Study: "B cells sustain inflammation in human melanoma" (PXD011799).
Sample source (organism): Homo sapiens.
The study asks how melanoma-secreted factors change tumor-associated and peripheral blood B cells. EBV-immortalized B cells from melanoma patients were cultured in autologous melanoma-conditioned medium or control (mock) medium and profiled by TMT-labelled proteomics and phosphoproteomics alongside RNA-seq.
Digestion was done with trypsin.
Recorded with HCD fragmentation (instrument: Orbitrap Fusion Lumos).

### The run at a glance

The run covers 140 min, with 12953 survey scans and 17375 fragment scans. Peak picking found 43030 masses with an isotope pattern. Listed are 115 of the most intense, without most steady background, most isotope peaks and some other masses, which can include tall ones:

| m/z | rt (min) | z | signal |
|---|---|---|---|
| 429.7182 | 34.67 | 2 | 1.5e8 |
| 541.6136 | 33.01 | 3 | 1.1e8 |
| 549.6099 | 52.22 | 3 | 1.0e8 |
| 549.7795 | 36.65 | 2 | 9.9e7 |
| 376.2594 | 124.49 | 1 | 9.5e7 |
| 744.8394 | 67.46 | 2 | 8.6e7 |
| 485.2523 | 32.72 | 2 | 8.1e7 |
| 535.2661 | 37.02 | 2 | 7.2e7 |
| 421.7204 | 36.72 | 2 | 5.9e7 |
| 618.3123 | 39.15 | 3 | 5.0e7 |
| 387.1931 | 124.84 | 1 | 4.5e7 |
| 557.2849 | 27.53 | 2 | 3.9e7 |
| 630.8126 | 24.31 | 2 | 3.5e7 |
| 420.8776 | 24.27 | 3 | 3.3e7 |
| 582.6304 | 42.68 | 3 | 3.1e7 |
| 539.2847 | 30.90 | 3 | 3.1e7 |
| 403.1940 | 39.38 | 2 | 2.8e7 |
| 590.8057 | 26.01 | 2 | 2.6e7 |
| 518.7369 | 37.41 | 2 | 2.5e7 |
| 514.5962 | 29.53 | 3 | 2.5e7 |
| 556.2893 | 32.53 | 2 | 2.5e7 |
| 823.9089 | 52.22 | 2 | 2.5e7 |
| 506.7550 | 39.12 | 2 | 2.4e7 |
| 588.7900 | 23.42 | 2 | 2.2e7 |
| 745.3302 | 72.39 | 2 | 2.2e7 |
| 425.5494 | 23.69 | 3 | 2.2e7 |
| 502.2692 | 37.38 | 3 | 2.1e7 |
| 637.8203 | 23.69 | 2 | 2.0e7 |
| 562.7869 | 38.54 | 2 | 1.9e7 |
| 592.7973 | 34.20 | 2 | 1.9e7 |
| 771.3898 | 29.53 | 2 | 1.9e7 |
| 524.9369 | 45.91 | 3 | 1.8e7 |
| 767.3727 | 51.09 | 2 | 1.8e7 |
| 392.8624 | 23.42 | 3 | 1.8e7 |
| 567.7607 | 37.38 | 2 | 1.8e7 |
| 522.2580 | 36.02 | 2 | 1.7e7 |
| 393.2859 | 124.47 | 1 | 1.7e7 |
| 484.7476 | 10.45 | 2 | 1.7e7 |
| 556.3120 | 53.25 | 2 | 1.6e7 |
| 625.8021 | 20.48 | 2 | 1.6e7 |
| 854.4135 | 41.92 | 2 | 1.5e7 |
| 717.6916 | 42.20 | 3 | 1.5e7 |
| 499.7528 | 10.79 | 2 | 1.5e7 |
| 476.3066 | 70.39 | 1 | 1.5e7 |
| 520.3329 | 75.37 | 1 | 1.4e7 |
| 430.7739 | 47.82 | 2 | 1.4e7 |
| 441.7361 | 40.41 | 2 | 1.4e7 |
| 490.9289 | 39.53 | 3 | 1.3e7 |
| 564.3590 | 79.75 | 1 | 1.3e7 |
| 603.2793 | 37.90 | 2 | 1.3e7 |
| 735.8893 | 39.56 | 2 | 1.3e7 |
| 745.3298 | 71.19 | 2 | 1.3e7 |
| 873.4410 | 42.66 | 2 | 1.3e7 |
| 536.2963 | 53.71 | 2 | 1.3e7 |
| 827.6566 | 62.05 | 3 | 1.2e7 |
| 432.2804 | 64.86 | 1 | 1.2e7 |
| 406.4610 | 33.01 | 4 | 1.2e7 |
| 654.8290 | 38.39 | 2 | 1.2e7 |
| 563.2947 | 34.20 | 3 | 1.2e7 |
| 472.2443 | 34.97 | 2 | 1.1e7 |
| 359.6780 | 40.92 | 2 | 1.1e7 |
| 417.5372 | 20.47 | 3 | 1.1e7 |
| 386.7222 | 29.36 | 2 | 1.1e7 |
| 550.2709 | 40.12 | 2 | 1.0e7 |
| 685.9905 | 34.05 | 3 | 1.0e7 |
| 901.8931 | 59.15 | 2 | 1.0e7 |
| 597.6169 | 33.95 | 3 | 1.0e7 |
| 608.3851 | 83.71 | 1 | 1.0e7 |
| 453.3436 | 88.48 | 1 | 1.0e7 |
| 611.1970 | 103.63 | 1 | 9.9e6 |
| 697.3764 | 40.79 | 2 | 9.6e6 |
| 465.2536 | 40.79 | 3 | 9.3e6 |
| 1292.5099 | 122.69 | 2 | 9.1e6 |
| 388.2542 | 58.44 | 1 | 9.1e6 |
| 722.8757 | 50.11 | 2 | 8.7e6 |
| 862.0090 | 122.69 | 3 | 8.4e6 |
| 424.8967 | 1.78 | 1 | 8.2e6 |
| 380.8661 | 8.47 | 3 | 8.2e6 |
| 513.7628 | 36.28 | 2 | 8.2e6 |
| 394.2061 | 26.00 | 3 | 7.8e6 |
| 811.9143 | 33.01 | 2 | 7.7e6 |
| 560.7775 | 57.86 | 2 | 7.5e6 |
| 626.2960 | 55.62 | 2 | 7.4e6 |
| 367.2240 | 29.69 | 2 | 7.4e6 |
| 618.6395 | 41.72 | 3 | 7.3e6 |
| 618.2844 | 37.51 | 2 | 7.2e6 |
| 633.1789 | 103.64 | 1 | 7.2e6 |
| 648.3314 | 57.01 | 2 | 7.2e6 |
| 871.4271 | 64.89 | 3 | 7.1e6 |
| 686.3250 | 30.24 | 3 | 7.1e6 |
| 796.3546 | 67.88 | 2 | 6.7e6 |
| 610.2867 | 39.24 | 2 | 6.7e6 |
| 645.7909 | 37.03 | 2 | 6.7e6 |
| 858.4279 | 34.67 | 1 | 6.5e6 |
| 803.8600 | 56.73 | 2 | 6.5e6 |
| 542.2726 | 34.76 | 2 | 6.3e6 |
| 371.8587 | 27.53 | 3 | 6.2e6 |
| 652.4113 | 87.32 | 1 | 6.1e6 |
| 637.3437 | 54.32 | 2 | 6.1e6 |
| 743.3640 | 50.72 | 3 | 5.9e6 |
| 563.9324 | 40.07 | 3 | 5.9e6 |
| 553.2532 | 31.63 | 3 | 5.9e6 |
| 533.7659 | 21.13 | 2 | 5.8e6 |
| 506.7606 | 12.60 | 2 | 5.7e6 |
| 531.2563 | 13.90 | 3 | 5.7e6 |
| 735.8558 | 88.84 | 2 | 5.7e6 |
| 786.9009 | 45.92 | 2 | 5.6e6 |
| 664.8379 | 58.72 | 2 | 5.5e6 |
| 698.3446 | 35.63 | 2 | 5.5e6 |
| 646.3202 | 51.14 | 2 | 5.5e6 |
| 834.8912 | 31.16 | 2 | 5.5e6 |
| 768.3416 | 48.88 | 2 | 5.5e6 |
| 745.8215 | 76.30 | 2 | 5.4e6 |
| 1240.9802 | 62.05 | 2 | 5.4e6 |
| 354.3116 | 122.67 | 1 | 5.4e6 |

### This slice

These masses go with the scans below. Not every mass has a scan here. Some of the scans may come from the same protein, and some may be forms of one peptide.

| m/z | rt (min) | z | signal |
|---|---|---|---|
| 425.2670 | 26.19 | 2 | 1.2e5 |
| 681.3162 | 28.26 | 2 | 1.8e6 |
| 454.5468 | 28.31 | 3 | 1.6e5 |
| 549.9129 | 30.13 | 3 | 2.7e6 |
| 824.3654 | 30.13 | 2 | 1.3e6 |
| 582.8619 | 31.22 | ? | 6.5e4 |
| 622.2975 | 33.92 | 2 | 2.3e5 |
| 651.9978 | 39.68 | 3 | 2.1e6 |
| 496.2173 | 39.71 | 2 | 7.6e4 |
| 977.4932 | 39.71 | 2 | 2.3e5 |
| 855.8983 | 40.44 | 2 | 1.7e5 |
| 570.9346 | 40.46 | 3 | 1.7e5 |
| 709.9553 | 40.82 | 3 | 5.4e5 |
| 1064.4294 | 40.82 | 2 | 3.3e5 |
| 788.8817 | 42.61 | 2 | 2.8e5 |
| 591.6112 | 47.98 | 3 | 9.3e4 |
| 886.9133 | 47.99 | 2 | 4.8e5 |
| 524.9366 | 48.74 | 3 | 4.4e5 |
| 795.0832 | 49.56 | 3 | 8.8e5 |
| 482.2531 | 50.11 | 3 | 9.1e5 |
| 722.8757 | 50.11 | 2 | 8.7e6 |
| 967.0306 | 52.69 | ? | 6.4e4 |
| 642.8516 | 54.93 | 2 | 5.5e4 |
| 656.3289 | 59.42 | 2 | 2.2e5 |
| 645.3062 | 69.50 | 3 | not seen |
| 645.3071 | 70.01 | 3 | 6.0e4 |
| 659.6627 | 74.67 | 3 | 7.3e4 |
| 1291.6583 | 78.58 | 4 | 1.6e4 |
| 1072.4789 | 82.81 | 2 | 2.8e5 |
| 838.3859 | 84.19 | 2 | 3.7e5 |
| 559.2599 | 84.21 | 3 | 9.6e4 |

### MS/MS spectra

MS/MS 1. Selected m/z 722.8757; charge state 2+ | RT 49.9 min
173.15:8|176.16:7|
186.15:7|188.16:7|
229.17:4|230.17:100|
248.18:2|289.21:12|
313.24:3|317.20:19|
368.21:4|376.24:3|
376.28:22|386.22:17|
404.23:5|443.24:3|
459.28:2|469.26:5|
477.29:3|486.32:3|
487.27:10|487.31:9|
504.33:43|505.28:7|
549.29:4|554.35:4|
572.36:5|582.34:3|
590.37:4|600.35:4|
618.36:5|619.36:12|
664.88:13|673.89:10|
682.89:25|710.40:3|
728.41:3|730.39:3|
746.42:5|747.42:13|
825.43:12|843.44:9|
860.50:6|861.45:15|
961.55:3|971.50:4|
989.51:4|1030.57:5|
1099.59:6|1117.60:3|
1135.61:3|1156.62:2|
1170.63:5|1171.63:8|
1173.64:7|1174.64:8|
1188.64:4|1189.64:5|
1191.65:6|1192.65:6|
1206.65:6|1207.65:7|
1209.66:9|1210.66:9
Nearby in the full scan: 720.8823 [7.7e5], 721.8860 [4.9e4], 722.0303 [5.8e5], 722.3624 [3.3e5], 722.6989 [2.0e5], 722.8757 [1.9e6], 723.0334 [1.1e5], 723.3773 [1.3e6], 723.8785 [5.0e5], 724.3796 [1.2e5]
Rank 1: (tmt)-SST(ph)IQDQK(tmt)
Confidence in the match: 55%
Other possibilities: (tmt)-SS(ph)TIQDQK(tmt) [40%]
Localization is not certain.
Protein: Actin-binding protein WASF2 (WASF2, Q9Y6W5)
Fragment matches for the first candidate:
  230.17 whole tag
  289.21 a1
  317.20 b1
  376.24 a2
  376.28 y1
  386.22 b2-H2O
  404.23 b2
  486.32 y2-H2O
  487.27 b3-H3PO4
  487.31 y2-NH3
  504.33 y2
  600.35 b4-H3PO4
  619.36 y3
  673.89 parent-H3PO4++
  728.41 b5-H3PO4
  730.39 y4-NH3
  747.42 y4
  843.44 b6-H3PO4
  860.50 y5
  971.50 b7-H3PO4
  1030.57 y7-H3PO4

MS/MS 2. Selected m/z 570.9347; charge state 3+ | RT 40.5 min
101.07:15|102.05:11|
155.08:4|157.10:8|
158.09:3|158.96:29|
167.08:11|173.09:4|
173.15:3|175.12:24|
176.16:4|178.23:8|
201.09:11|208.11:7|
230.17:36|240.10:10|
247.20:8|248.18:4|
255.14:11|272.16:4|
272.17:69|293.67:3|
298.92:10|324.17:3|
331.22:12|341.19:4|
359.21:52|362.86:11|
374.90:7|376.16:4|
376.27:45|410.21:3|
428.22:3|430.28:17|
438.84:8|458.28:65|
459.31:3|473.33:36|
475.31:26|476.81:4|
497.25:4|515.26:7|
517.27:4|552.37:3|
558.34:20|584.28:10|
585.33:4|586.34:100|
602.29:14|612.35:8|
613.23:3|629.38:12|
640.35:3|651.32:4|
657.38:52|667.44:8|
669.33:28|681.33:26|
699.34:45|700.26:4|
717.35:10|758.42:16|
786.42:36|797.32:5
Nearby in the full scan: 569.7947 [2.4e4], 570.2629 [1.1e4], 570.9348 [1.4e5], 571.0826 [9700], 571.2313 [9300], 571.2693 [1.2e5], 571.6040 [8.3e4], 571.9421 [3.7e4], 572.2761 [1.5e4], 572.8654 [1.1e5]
Rank 1: (tmt)-EVQAEQPSSSS(ph)PR
Confidence in the match: 90%
Other possibilities: nothing close
Protein: RNA-binding motif protein, X-linked 2 (RBMX2, Q9Y388)
Fragment matches:
  101.07 immonium Q
  102.05 immonium E
  158.09 y1-NH3
  173.09 internal-AE-CO
  175.12 y1
  201.09 internal-AE
  230.17 whole tag
  255.14 y2-NH3
  272.17 y2
  331.22 a1
  341.19 y3-H3PO4
  359.21 b1
  428.22 y4-H3PO4
  430.28 a2
  458.28 b2
  515.26 y5-H3PO4
  558.34 a3
  586.34 b3
  602.29 y6-H3PO4
  613.23 y5
  629.38 a4
  640.35 b4-NH3
  657.38 b4
  699.34 y7-H3PO4
  700.26 y6
  758.42 a5
  786.42 b5
  797.32 y7

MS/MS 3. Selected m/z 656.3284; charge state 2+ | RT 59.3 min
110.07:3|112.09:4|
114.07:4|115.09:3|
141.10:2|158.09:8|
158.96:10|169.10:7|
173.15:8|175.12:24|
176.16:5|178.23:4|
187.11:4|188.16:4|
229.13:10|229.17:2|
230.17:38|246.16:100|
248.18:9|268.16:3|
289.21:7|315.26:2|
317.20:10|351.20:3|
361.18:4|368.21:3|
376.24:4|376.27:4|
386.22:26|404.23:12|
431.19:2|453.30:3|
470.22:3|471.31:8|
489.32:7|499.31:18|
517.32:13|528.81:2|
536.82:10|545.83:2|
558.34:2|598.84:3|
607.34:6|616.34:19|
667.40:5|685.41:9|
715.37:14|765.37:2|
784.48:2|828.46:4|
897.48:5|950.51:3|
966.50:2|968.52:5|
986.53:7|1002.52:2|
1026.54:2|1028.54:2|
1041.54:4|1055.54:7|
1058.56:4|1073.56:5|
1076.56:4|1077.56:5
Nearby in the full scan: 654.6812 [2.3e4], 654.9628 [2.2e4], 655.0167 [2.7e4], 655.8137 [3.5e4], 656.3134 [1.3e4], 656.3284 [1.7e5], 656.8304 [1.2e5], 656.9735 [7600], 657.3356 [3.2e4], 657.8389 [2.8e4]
Rank 1: (tmt)-SS(ph)LPAVSDAR
Confidence in the match: 70%
Other possibilities: (tmt)-SSLPAVS(ph)DAR [30%]
Localization is not certain.
Protein: Actin-binding protein WASF2 (WASF2, Q9Y6W5)
Fragment matches for the first candidate:
  112.09 immonium R-NH3
  141.10 internal-PA-CO
  158.09 y1-NH3
  169.10 internal-PA
  175.12 y1
  187.11 internal-VS
  229.13 y2-NH3
  230.17 whole tag
  246.16 y2
  268.16 internal-PAV
  289.21 a1
  317.20 b1
  361.18 y3
  386.22 b2-H3PO4
  431.19 y4-NH3
  470.22 internal-PAVSD
  499.31 b3-H3PO4
  607.34 parent-H3PO4++
  667.40 b5-H3PO4
  715.37 y7
  765.37 b5
  828.46 y8
  897.48 y9-H3PO4
  968.52 b8-H3PO4

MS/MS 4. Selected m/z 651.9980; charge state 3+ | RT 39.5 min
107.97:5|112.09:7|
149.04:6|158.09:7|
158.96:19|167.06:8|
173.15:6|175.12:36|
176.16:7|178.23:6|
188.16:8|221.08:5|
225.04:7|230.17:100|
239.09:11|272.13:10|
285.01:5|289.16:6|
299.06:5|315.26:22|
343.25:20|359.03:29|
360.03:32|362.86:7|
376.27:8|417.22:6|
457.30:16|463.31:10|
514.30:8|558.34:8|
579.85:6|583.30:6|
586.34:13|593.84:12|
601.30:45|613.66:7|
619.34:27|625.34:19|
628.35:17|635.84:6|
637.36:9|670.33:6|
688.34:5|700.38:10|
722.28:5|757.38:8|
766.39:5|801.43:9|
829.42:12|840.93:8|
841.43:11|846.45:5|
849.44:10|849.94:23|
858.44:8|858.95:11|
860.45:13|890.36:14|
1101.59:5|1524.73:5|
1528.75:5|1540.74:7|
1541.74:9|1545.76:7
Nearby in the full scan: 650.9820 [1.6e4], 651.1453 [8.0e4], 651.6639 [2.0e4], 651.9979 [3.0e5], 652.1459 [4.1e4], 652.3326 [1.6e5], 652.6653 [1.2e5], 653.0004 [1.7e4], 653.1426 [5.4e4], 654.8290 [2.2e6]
Rank 1: (tmt)-INENEK(tmt)S(ph)PSQNR
Confidence in the match: 99%
Other possibilities: nothing close
Protein: Fizzy-related protein homolog (FZR1, Q9UM11)
Fragment matches:
  112.09 immonium R-NH3
  158.09 y1-NH3
  175.12 y1
  230.17 whole tag
  272.13 y2-NH3
  289.16 y2
  315.26 a1
  343.25 b1
  417.22 y3
  457.30 b2
  514.30 y7-H3PO4++
  558.34 a3
  583.30 y5-H2O
  586.34 b3
  593.84 b6++
  601.30 y5
  619.34 parent-H3PO4+++
  628.35 b7-H3PO4++
  635.84 y9-H3PO4++
  670.33 y6-H3PO4
  700.38 b4
  757.38 y11-H3PO4++
  801.43 a5
  829.42 b5

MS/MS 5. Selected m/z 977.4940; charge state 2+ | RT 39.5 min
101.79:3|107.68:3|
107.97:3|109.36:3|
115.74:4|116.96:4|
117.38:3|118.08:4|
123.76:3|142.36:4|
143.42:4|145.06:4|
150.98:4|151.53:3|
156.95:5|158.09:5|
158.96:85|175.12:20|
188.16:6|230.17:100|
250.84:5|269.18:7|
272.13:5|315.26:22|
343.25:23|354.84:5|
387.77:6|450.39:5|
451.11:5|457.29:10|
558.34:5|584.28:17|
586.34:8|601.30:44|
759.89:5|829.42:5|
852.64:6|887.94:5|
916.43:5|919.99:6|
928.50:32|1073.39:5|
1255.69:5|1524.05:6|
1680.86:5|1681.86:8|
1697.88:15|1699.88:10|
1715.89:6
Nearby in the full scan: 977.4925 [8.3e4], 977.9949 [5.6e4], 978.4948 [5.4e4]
Same neutral mass as scan 4, at another charge and at about the same time. The peaks in common include that scan's b1, b2, b3, b5, y1 and y5.
Rank 1: (tmt)-INENEK(tmt)S(ph)PSQNR
Confidence in the match: 99%
Other possibilities: nothing close
Protein: Fizzy-related protein homolog (FZR1, Q9UM11)
Fragment matches:
  158.09 y1-NH3
  175.12 y1
  230.17 whole tag
  272.13 y2-NH3
  315.26 a1
  343.25 b1
  457.29 b2
  558.34 a3
  584.28 y5-NH3
  586.34 b3
  601.30 y5
  829.42 b5
  928.50 parent-H3PO4++
  1255.69 b7-H3PO4

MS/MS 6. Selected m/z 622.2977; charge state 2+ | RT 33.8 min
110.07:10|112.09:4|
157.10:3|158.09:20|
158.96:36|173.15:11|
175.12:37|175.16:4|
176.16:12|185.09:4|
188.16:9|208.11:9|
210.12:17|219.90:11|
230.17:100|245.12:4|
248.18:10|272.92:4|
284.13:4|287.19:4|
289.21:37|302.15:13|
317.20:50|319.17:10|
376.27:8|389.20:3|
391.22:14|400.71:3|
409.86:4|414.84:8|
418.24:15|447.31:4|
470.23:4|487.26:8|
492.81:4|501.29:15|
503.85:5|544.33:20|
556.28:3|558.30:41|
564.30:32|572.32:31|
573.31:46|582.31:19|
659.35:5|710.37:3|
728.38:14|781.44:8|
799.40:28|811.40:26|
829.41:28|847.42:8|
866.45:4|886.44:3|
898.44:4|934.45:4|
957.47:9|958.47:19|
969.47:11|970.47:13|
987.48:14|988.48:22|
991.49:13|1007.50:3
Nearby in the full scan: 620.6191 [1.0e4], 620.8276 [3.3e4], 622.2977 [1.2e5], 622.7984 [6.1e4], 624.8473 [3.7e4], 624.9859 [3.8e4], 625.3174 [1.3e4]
Rank 1: (tmt)-SPSASS(ph)VGSR
Confidence in the match: 99%
Other possibilities: nothing close
Protein: Transcription intermediary factor 1-alpha (TRIM24, O15164)
Fragment matches:
  112.09 immonium R-NH3
  158.09 y1-NH3
  175.12 y1
  230.17 whole tag
  245.12 y2-NH3
  289.21 a1
  302.15 y3-NH3
  317.20 b1
  319.17 y3
  418.24 y4
  487.26 y5-H3PO4
  501.29 b3
  544.33 a4
  572.32 b4
  573.31 parent-H3PO4++
  659.35 b5
  728.38 b6-H3PO4
  829.41 y9-H3PO4

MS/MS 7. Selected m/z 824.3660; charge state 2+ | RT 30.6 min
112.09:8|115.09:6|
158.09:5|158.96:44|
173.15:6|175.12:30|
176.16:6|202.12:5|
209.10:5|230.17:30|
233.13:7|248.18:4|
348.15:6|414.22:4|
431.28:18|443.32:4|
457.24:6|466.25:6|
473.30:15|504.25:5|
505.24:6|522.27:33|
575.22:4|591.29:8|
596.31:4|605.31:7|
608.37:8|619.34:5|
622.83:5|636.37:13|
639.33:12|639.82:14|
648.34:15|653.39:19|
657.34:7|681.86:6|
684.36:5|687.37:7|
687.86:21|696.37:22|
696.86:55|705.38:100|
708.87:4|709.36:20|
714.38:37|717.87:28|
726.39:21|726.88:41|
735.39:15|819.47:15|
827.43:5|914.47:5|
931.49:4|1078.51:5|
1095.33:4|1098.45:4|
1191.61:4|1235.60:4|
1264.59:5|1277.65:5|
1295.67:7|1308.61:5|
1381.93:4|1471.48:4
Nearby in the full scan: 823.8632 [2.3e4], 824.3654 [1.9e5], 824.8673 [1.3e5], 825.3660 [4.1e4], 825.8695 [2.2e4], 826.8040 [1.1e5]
Rank 1: (tmt)-SRYS(ph)RS(ph)PYSR
Confidence in the match: 95%
Other possibilities: nothing close
Protein: Serine/arginine-rich splicing factor 8 (SRSF8, Q9BRL6)
Fragment matches:
  112.09 immonium R-NH3
  158.09 y1-NH3
  175.12 y1
  230.17 whole tag
  348.15 internal-PYS
  473.30 b2
  504.25 y4-H2O
  505.24 y4-NH3
  522.27 y4
  591.29 y5-H3PO4
  608.37 a3
  619.34 b3-NH3
  636.37 b3
  705.38 b4-H3PO4

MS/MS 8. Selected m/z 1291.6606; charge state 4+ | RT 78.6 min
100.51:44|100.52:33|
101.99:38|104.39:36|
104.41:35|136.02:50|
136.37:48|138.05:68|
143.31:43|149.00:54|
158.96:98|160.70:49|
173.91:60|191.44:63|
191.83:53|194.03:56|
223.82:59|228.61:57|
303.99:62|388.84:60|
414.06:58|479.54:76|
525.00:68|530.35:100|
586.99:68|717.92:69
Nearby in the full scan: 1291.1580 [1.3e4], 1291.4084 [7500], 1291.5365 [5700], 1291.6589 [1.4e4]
Rank 1: no reliable match

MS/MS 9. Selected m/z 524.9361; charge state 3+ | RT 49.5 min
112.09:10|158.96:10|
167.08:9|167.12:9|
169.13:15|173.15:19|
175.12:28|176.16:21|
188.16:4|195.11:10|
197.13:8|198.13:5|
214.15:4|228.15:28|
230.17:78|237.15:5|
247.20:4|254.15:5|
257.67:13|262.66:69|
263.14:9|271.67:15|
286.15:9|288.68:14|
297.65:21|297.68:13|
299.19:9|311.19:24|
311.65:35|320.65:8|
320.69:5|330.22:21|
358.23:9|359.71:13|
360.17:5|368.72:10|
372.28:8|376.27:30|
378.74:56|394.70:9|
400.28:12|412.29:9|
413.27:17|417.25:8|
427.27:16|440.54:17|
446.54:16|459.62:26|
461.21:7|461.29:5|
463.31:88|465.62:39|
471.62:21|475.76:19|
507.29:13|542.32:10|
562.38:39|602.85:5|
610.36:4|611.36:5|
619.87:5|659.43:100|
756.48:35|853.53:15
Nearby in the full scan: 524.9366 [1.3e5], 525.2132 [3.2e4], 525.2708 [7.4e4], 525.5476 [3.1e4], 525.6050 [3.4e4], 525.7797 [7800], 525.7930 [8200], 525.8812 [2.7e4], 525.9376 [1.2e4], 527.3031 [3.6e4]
Rank 1: (tmt)-S(ph)RS(ph)PPPVSK(tmt)
Confidence in the match: 99%
Other possibilities: nothing close
Protein: Serine/arginine-rich splicing factor 2 (SRSF2, Q01130)
Fragment matches:
  112.09 immonium R-NH3
  228.15 b2-H3PO4++
  230.17 whole tag
  311.65 b3-H3PO4++
  330.22 y4++
  360.17 b4-H3PO4++
  376.27 y1
  378.74 y5++
  427.27 y6++
  463.31 y2
  562.38 y3
  659.43 y4
  756.48 y5
  853.53 y6

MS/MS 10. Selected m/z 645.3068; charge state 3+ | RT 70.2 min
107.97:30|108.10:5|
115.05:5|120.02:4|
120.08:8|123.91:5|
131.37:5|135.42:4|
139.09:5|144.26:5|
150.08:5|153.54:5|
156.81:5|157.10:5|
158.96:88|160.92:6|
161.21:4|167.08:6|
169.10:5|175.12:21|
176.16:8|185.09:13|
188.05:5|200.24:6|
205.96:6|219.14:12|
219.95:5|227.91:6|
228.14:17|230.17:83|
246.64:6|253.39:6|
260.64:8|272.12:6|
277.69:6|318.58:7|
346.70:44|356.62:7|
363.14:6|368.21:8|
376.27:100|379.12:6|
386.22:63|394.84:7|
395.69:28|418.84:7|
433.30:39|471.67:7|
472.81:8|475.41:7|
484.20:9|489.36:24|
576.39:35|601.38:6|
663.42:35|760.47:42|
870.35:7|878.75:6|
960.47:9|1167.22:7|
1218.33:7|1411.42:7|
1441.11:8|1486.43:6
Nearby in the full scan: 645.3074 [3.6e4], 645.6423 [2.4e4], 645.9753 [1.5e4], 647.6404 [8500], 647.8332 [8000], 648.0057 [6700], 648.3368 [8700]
Rank 1: (tmt)-SS(ph)PPSAGNS(ph)PSSLK(tmt)
Confidence in the match: 50%
Other possibilities: (tmt)-SS(ph)PPS(ph)AGNSPSSLK(tmt) [30%]; (tmt)-S(ph)SPPSAGNS(ph)PSSLK(tmt) [5%]
Localization is not certain.
Protein: Krueppel-like factor 3 (KLF3, P57682)
Fragment matches for the first candidate:
  230.17 whole tag
  272.12 internal-PSS
  376.27 y1
  386.22 b2-H3PO4
  484.20 b2
  489.36 y2
  576.39 y3
  663.42 y4
  760.47 y5

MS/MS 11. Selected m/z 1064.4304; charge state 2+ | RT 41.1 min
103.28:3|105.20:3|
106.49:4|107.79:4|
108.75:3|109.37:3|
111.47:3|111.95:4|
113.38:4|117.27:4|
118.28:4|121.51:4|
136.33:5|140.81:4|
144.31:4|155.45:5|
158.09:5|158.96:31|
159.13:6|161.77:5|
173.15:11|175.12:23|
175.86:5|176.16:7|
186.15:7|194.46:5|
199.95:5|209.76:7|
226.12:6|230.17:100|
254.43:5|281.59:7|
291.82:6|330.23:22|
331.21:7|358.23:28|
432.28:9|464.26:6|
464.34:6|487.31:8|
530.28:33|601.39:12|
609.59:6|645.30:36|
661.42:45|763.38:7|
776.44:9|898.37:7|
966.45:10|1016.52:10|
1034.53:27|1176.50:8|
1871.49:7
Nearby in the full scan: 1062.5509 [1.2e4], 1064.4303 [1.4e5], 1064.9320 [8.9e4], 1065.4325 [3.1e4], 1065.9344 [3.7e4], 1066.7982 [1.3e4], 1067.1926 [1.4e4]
Rank 1: (tmt)-QGDDS(ph)S(ph)DEEDK(tmt)ER
Confidence in the match: 99%
Other possibilities: nothing close
Protein: Syntaxin-4 (STX4, Q12846)
Fragment matches:
  158.09 y1-NH3
  175.12 y1
  230.17 whole tag
  330.23 a1
  358.23 b1
  530.28 b3
  645.30 b4
  661.42 y3
  776.44 y4
  1016.52 y6-H2O
  1034.53 y6

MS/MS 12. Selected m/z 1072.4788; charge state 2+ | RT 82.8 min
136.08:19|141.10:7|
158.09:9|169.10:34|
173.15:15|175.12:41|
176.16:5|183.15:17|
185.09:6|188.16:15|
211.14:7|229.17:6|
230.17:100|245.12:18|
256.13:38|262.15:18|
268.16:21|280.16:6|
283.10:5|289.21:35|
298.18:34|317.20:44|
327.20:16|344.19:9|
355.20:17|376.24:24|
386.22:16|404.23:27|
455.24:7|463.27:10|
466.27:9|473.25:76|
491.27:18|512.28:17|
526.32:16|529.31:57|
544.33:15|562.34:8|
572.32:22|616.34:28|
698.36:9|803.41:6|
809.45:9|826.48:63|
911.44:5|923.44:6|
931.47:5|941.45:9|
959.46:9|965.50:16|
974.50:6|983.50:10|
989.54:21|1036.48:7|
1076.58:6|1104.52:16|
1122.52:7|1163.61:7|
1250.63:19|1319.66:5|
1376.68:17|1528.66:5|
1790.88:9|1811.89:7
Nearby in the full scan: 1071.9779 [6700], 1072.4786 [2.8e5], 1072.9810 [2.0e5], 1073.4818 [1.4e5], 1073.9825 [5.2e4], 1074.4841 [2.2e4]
Rank 1: (tmt)-SSS(ph)VGS(ph)SSSYPISPAVSR
Confidence in the match: 90%
Other possibilities: nothing close
Protein: Plectin (PLEC, Q15149)
Fragment matches:
  136.08 immonium Y
  141.10 internal-PA-CO
  158.09 y1-NH3
  169.10 internal-PA
  175.12 y1
  183.15 internal-PI-CO
  185.09 internal-SP
  211.14 internal-PI
  230.17 whole tag
  245.12 y2-NH3
  256.13 internal-SPA
  262.15 y2
  268.16 internal-PAV
  280.16 internal-PIS-H2O
  289.21 a1
  298.18 internal-PIS
  317.20 b1
  344.19 y3-NH3
  355.20 internal-SPAV
  376.24 a2
  386.22 b2-H2O
  404.23 b2
  466.27 internal-PISPA
  473.25 b3-H3PO4
  512.28 y5-NH3
  529.31 y5
  572.32 b4-H3PO4
  616.34 y6
  809.45 y8-NH3
  826.48 y8
  989.54 y9
  1163.61 y11
  1250.63 y12
  1319.66 y13-H3PO4
  1376.68 y14-H3PO4

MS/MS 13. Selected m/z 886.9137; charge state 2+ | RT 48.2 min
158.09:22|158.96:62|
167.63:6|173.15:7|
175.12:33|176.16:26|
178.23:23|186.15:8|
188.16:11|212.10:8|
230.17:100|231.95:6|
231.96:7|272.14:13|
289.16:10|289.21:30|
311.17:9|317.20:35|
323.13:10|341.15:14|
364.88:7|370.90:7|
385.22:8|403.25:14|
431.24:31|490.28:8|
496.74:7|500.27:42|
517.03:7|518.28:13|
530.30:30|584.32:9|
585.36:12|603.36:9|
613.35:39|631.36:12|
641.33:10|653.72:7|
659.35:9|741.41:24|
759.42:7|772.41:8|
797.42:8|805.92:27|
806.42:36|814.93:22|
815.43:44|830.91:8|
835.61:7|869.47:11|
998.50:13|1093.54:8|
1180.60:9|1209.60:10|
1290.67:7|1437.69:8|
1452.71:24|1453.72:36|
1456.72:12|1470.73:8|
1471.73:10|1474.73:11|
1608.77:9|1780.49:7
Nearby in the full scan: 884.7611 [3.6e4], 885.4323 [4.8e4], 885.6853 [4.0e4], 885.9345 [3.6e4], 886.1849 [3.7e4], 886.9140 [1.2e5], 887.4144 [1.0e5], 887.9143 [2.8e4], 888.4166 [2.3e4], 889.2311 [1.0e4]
Rank 1: (tmt)-SNS(ph)IQQM(ox)EQLNR
Confidence in the match: 99%
Other possibilities: nothing close
Protein: E3 ubiquitin-protein ligase HECW2 (HECW2, Q9P2P5)
Fragment matches:
  158.09 y1-NH3
  175.12 y1
  230.17 whole tag
  272.14 y2-NH3
  289.16 y2
  289.21 a1
  317.20 b1
  385.22 y3-NH3
  403.25 a2
  431.24 b2
  500.27 b3-H3PO4
  530.30 y4
  613.35 b4-H3PO4
  641.33 y5-H2O
  659.35 y5
  741.41 b5-H3PO4
  869.47 b6-H3PO4
  998.50 y8-CH4SO

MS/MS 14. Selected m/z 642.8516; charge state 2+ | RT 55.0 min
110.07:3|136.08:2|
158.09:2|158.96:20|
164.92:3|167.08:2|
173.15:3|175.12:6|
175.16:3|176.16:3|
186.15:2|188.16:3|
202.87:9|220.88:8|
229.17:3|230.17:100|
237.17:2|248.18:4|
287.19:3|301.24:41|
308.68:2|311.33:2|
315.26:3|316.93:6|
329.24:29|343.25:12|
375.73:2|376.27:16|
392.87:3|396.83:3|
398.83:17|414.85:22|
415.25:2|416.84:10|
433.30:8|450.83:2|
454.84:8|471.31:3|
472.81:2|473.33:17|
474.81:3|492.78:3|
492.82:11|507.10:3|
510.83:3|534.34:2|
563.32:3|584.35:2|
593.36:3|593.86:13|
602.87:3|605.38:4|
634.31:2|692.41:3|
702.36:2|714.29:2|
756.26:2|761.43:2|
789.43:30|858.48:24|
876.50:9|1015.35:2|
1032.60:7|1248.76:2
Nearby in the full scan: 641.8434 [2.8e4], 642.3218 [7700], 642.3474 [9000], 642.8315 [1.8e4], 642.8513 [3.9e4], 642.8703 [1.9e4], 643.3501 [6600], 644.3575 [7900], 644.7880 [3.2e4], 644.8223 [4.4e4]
Rank 1: (tmt)-VPS(ph)SATGK(tmt)
Confidence in the match: 95%
Other possibilities: nothing close
Protein: Regulator of G-protein signaling 14 (RGS14, O43566)
Fragment matches:
  230.17 whole tag
  301.24 a1
  329.24 b1
  376.27 y1
  433.30 y2
  534.34 y3
  593.86 parent-H3PO4++
  605.38 y4
  692.41 y5
  761.43 y6-H3PO4
  858.48 y7-H3PO4

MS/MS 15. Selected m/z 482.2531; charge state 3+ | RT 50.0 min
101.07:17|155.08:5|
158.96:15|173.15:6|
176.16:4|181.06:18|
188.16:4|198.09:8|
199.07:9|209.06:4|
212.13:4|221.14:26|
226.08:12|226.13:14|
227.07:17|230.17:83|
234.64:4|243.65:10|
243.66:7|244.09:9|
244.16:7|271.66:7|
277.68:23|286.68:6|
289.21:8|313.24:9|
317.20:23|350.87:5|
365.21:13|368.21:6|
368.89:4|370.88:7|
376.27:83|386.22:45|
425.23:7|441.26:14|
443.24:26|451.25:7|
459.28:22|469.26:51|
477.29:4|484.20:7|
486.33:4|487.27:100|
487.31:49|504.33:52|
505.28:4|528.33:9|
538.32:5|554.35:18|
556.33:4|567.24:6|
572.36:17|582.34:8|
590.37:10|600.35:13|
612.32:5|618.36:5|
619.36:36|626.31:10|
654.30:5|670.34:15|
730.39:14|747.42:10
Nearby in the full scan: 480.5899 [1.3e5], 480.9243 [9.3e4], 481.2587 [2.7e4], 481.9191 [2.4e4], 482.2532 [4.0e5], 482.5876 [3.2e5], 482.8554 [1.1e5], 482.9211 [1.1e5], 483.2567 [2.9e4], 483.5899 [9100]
Rank 1: (tmt)-SS(ph)TIQDQK(tmt)
Confidence in the match: 95%
Other possibilities: nothing close
Protein: Actin-binding protein WASF2 (WASF2, Q9Y6W5)
Fragment matches:
  101.07 immonium Q
  230.17 whole tag
  244.09 internal-QD
  244.16 y2-NH3++
  289.21 a1
  317.20 b1
  365.21 y4-H2O++
  376.27 y1
  386.22 b2-H3PO4
  484.20 b2
  486.33 y2-H2O
  487.27 b3-H3PO4
  487.31 y2-NH3
  504.33 y2
  567.24 b3-H2O
  600.35 b4-H3PO4
  619.36 y3
  730.39 y4-NH3
  747.42 y4

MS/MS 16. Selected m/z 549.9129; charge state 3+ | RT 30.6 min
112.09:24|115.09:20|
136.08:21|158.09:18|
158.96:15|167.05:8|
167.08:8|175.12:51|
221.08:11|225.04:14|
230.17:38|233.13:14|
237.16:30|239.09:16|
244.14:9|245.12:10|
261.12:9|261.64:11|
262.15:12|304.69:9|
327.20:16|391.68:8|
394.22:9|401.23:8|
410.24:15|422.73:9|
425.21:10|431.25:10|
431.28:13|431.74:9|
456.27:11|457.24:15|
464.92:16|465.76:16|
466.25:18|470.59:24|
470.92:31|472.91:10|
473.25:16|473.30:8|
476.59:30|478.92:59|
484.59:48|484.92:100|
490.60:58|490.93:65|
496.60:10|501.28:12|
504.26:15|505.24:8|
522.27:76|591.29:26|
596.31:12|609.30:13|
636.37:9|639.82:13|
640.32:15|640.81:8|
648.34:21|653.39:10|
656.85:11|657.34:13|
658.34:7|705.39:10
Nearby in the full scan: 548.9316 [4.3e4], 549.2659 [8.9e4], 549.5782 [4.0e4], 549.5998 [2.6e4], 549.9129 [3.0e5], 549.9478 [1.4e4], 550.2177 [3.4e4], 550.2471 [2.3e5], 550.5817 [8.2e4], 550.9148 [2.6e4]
Same neutral mass as scan 7, in a different charge state and at about the same time. The peaks in common include that scan's b2, b3, y1 and y4.
Rank 1: (tmt)-SRYS(ph)RS(ph)PYSR
Confidence in the match: 99%
Other possibilities: nothing close
Protein: Serine/arginine-rich splicing factor 8 (SRSF8, Q9BRL6)
Fragment matches:
  112.09 immonium R-NH3
  136.08 immonium Y
  158.09 y1-NH3
  175.12 y1
  230.17 whole tag
  237.16 b2++
  244.14 y2-H2O
  245.12 y2-NH3
  261.64 y4++
  262.15 y2
  425.21 y3
  431.25 b5-H3PO4++
  456.27 b2-NH3
  473.30 b2
  504.26 y4-H2O
  505.24 y4-NH3
  522.27 y4
  591.29 y5-H3PO4
  636.37 b3
  705.39 b4-H3PO4

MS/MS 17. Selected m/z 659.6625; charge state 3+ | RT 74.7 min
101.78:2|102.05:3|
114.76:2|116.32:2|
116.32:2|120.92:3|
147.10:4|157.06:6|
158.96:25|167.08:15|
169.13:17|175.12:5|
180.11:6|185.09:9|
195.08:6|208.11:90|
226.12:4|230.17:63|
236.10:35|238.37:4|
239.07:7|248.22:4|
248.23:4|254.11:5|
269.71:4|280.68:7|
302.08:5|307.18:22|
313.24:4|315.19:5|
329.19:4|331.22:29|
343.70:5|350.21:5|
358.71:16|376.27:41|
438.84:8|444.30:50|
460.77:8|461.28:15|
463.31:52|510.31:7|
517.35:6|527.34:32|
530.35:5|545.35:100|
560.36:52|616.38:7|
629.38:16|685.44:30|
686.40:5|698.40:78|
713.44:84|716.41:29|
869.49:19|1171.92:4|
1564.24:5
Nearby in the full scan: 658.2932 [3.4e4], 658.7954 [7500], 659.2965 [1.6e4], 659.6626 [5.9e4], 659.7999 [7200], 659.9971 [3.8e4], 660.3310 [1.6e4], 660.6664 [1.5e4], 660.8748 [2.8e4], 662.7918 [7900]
Rank 1: (tmt)-TLTPASS(ph)PVSS(ph)PSK(tmt)
Confidence in the match: 90%
Other possibilities: (tmt)-TLTPAS(ph)SPVSS(ph)PSK(tmt) [10%]
Localization is not certain.
Protein: Fizzy-related protein homolog (FZR1, Q9UM11)
Fragment matches for the first candidate:
  167.08 internal-PS-H2O
  185.09 internal-PS
  230.17 whole tag
  280.68 y3++
  315.19 y4-H3PO4++
  331.22 b1
  358.71 y5-H3PO4++
  376.27 y1
  444.30 b2
  463.31 y2
  517.35 a3
  527.34 b3-H2O
  545.35 b3
  560.36 y3
  629.38 y4-H3PO4
  685.44 a5
  713.44 b5
  716.41 y5-H3PO4
  869.49 b7-H3PO4

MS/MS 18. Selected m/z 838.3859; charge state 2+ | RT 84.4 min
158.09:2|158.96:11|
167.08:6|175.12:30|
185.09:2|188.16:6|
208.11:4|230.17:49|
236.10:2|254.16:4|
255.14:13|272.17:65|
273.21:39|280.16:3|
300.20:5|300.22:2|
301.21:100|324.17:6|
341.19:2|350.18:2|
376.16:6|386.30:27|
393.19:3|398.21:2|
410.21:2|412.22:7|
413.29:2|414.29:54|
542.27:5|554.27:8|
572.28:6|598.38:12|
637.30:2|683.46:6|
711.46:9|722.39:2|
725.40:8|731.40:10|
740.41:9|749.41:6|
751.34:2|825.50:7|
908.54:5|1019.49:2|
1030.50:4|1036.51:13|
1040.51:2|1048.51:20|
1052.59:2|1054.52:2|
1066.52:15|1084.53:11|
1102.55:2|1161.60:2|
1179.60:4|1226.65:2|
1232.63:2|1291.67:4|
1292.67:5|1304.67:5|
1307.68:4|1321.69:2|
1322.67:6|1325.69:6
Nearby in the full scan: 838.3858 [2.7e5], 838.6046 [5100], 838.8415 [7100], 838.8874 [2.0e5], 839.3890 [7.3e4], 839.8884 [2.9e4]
Rank 1: (tmt)-ALPSLNT(ph)GSSS(ph)PR
Confidence in the match: 95%
Other possibilities: nothing close
Protein: TRAF-type zinc finger domain-containing protein 1 (TRAFD1, O14545)
Fragment matches:
  158.09 y1-NH3
  167.08 internal-PS-H2O
  175.12 y1
  185.09 internal-PS
  230.17 whole tag
  254.16 y2-H2O
  255.14 y2-NH3
  272.17 y2
  273.21 a1
  301.21 b1
  341.19 y3-H3PO4
  386.30 a2
  412.22 internal-PSLN
  414.29 b2
  572.28 y6-H3PO4
  598.38 b4
  683.46 a5
  711.46 b5
  825.50 b6
  908.54 b7-H3PO4
  1052.59 b9-H3PO4

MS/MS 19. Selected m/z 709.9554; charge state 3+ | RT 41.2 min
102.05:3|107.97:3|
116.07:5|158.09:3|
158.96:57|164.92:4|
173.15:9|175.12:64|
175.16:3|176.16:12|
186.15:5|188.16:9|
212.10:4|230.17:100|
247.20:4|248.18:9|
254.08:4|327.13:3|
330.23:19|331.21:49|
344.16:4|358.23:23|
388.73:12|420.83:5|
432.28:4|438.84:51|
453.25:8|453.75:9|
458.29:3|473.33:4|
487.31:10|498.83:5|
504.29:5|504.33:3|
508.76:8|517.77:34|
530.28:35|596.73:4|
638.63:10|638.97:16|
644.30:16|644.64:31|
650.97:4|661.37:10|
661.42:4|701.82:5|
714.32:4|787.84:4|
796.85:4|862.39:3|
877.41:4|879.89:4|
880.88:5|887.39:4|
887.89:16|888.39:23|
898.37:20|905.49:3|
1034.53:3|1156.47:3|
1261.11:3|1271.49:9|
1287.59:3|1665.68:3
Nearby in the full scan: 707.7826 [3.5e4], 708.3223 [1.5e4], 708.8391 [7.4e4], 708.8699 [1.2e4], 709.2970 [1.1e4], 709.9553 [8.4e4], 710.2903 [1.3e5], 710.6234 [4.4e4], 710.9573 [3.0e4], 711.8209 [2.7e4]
Same neutral mass as scan 11, at another charge and at about the same time. Shared peaks include that scan's b1, b3, y1, y3 and y6.
Rank 1: (tmt)-QGDDS(ph)S(ph)DEEDK(tmt)ER
Confidence in the match: 99%
Other possibilities: nothing close
Protein: Syntaxin-4 (STX4, Q12846)
Fragment matches:
  102.05 immonium E
  158.09 y1-NH3
  175.12 y1
  230.17 whole tag
  330.23 a1
  331.21 y3++
  358.23 b1
  388.73 y4++
  453.25 y5++
  453.75 y5++ M+1
  508.76 y6-H2O++
  517.77 y6++
  530.28 b3
  661.42 y3
  714.32 b5-H3PO4
  905.49 y5
  1034.53 y6

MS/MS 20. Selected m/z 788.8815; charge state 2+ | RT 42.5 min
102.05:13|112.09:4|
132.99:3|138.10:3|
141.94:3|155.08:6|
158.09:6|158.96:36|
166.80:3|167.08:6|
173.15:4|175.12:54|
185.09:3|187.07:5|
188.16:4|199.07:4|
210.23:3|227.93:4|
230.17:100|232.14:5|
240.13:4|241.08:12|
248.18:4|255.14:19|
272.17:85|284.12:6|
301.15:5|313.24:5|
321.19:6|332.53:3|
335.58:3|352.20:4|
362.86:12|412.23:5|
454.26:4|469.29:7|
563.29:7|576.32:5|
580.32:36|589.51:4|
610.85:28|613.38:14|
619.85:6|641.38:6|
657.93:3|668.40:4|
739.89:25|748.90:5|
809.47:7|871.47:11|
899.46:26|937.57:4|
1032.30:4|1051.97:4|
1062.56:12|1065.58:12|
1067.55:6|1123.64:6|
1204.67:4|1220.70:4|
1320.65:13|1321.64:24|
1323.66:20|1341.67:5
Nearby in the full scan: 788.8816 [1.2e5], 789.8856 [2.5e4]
Rank 1: not identified

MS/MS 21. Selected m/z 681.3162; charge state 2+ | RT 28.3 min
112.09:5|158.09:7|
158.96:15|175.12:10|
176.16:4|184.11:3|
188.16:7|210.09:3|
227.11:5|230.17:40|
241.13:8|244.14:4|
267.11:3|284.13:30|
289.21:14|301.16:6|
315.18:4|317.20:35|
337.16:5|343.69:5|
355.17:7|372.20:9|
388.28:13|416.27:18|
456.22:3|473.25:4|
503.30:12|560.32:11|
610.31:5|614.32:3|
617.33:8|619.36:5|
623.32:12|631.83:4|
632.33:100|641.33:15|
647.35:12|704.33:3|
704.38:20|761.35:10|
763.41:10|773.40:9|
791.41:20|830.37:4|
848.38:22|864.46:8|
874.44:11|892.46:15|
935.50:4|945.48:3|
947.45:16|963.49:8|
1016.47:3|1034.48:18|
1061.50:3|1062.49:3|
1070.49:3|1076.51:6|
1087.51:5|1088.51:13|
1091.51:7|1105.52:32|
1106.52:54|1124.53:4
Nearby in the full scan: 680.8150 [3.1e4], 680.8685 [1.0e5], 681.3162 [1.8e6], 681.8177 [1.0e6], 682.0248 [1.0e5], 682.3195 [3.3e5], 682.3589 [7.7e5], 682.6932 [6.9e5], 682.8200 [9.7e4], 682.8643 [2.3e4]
Rank 1: (tmt)-SVSGSGSTAGS(ph)R
Confidence in the match: 99%
Other possibilities: nothing close
Protein: Plectin (PLEC, Q15149)
Fragment matches:
  112.09 immonium R-NH3
  158.09 y1-NH3
  175.12 y1
  230.17 whole tag
  244.14 y2-H3PO4
  289.21 a1
  301.16 y3-H3PO4
  317.20 b1
  372.20 y4-H3PO4
  388.28 a2
  416.27 b2
  473.25 y5-H3PO4
  503.30 b3
  560.32 b4
  619.36 a5
  632.33 parent-H3PO4++
  647.35 b5
  704.33 y8-H3PO4
  704.38 b6
  761.35 y9-H3PO4
  763.41 a7
  773.40 b7-H2O
  791.41 b7
  848.38 y10-H3PO4
  864.46 a8
  874.44 b8-H2O
  892.46 b8
  935.50 a9
  945.48 b9-H2O
  947.45 y11-H3PO4
  963.49 b9

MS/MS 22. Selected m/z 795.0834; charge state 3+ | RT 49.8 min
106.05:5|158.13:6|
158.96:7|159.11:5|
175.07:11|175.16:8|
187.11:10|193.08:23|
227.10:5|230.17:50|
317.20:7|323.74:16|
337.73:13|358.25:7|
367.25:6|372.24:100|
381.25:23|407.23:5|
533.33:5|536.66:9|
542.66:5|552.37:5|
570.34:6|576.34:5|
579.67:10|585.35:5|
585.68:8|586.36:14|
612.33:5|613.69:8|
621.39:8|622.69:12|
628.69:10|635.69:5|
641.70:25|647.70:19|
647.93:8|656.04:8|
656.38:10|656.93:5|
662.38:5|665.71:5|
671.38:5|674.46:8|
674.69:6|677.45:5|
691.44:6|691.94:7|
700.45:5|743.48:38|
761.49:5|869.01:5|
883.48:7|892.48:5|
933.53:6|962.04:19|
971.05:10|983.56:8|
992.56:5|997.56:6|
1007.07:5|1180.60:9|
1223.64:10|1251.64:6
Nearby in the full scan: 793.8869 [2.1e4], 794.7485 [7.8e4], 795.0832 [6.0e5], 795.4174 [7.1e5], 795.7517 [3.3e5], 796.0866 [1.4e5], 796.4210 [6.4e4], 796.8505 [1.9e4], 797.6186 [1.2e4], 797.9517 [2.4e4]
Rank 1: (tmt)-SK(tmt)SPPK(tmt)S(ph)PEEEGAVSS
Confidence in the match: 80%
Other possibilities: (tmt)-SK(tmt)S(ph)PPK(tmt)SPEEEGAVSS [15%]
Localization is not certain.
Protein: Serine/arginine-rich splicing factor 2 (SRSF2, Q01130)
Fragment matches for the first candidate:
  106.05 y1
  159.11 internal-VS-CO
  175.07 y2-H2O
  187.11 internal-VS
  193.08 y2
  227.10 internal-PE
  230.17 whole tag
  317.20 b1
  337.73 b2++
  372.24 b3-H2O++
  381.25 b3++
  552.37 internal-PPK(tmt)
  647.93 b6-H2O++
  656.93 b6++
  674.46 b2
  691.44 b7-H3PO4++
  691.94 b7-H3PO4++ M+1
  743.48 b3-H2O
  761.49 b3
  869.01 b10-H3PO4++
  933.53 b11-H3PO4++
  962.04 b12-H3PO4++
  997.56 b13-H3PO4++

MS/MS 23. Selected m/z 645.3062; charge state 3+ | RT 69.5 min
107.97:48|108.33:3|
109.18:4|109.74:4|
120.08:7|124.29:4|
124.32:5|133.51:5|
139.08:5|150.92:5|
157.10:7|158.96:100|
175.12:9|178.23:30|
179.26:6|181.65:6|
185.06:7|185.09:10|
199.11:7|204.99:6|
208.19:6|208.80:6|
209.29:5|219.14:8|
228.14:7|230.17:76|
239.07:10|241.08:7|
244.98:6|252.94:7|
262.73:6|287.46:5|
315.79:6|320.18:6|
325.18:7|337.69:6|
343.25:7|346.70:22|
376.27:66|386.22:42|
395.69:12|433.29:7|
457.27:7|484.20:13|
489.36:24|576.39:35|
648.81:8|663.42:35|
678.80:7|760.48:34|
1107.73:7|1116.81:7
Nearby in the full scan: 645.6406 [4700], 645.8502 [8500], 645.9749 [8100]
Rank 1: (tmt)-SS(ph)PPSAGNS(ph)PSSLK(tmt)
Confidence in the match: 60%
Other possibilities: (tmt)-SS(ph)PPS(ph)AGNSPSSLK(tmt) [15%]; (tmt)-S(ph)SPPSAGNS(ph)PSSLK(tmt) [10%]
Localization is not certain.
Protein: Krueppel-like factor 3 (KLF3, P57682)
Fragment matches for the first candidate:
  230.17 whole tag
  376.27 y1
  386.22 b2-H3PO4
  484.20 b2
  489.36 y2
  576.39 y3
  663.42 y4
  760.48 y5

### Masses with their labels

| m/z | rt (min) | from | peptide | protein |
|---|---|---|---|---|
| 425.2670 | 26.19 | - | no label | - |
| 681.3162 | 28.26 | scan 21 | (tmt)-SVSGSGSTAGS(ph)R | PLEC |
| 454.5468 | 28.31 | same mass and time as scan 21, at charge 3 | (tmt)-SVSGSGSTAGS(ph)R | PLEC |
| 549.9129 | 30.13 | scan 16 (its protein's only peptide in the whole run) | (tmt)-SRYS(ph)RS(ph)PYSR | SRSF8 (rests on one peptide) |
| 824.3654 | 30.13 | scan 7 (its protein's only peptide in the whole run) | (tmt)-SRYS(ph)RS(ph)PYSR | SRSF8 (rests on one peptide) |
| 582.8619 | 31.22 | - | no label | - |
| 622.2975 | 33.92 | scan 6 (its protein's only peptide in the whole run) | (tmt)-SPSASS(ph)VGSR | TRIM24 (rests on one peptide) |
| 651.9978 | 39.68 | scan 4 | (tmt)-INENEK(tmt)S(ph)PSQNR | FZR1 |
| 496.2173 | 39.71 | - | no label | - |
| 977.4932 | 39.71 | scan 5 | (tmt)-INENEK(tmt)S(ph)PSQNR | FZR1 |
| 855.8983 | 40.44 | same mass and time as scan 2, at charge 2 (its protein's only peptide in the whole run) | (tmt)-EVQAEQPSSSS(ph)PR | RBMX2 (rests on one peptide) |
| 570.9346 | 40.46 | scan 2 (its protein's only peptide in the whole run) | (tmt)-EVQAEQPSSSS(ph)PR | RBMX2 (rests on one peptide) |
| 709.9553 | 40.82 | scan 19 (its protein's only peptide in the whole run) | (tmt)-QGDDS(ph)S(ph)DEEDK(tmt)ER | STX4 (rests on one peptide) |
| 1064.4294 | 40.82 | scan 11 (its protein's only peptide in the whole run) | (tmt)-QGDDS(ph)S(ph)DEEDK(tmt)ER | STX4 (rests on one peptide) |
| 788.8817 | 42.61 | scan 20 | no label | - |
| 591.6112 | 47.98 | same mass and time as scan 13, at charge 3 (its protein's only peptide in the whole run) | (tmt)-SNS(ph)IQQM(ox)EQLNR | HECW2 (rests on one peptide) |
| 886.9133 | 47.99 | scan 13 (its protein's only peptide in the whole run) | (tmt)-SNS(ph)IQQM(ox)EQLNR | HECW2 (rests on one peptide) |
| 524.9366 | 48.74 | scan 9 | (tmt)-S(ph)RS(ph)PPPVSK(tmt) | SRSF2 |
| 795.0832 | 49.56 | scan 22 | (tmt)-SK(tmt)SPPK(tmt)S(ph)PEEEGAVSS (site uncertain) | SRSF2 |
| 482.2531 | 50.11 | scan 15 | (tmt)-SS(ph)TIQDQK(tmt) | WASF2 |
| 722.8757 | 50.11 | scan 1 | (tmt)-SST(ph)IQDQK(tmt) (site uncertain) | WASF2 |
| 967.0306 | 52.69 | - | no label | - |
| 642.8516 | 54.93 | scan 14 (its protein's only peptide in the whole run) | (tmt)-VPS(ph)SATGK(tmt) | RGS14 (rests on one peptide) |
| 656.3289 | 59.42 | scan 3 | (tmt)-SS(ph)LPAVSDAR (site uncertain) | WASF2 |
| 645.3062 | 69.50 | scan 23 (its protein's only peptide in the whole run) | (tmt)-SS(ph)PPSAGNS(ph)PSSLK(tmt) (site uncertain) | KLF3 (rests on one peptide) |
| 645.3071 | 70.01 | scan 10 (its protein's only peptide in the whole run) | (tmt)-SS(ph)PPSAGNS(ph)PSSLK(tmt) (site uncertain) | KLF3 (rests on one peptide) |
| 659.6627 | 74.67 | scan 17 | (tmt)-TLTPASS(ph)PVSS(ph)PSK(tmt) (site uncertain) | FZR1 |
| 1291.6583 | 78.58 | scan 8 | no label | - |
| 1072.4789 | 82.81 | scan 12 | (tmt)-SSS(ph)VGS(ph)SSSYPISPAVSR | PLEC |
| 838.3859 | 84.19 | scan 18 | (tmt)-ALPSLNT(ph)GSSS(ph)PR | TRAFD1 |
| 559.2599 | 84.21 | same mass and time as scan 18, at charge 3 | (tmt)-ALPSLNT(ph)GSSS(ph)PR | TRAFD1 |

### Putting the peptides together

- Scans 1, 3 and 15: 2 peptides of Actin-binding protein WASF2 (WASF2, Q9Y6W5). These scans cover residues 102-109 and 428-437 of its 498 residues.
- Scans 4, 5 and 17: 2 peptides of Fizzy-related protein homolog (FZR1, Q9UM11). These scans cover residues 30-43 and 64-75 of its 496 residues.
- Scans 9 and 22: 2 peptides of Serine/arginine-rich splicing factor 2 (SRSF2, Q01130). These scans cover residues 189-197 and 206-221 of its 221 residues.
- Scans 12 and 21: 2 peptides of Plectin (PLEC, Q15149). These scans cover residues 4384-4401 and 4616-4627 of its 4684 residues.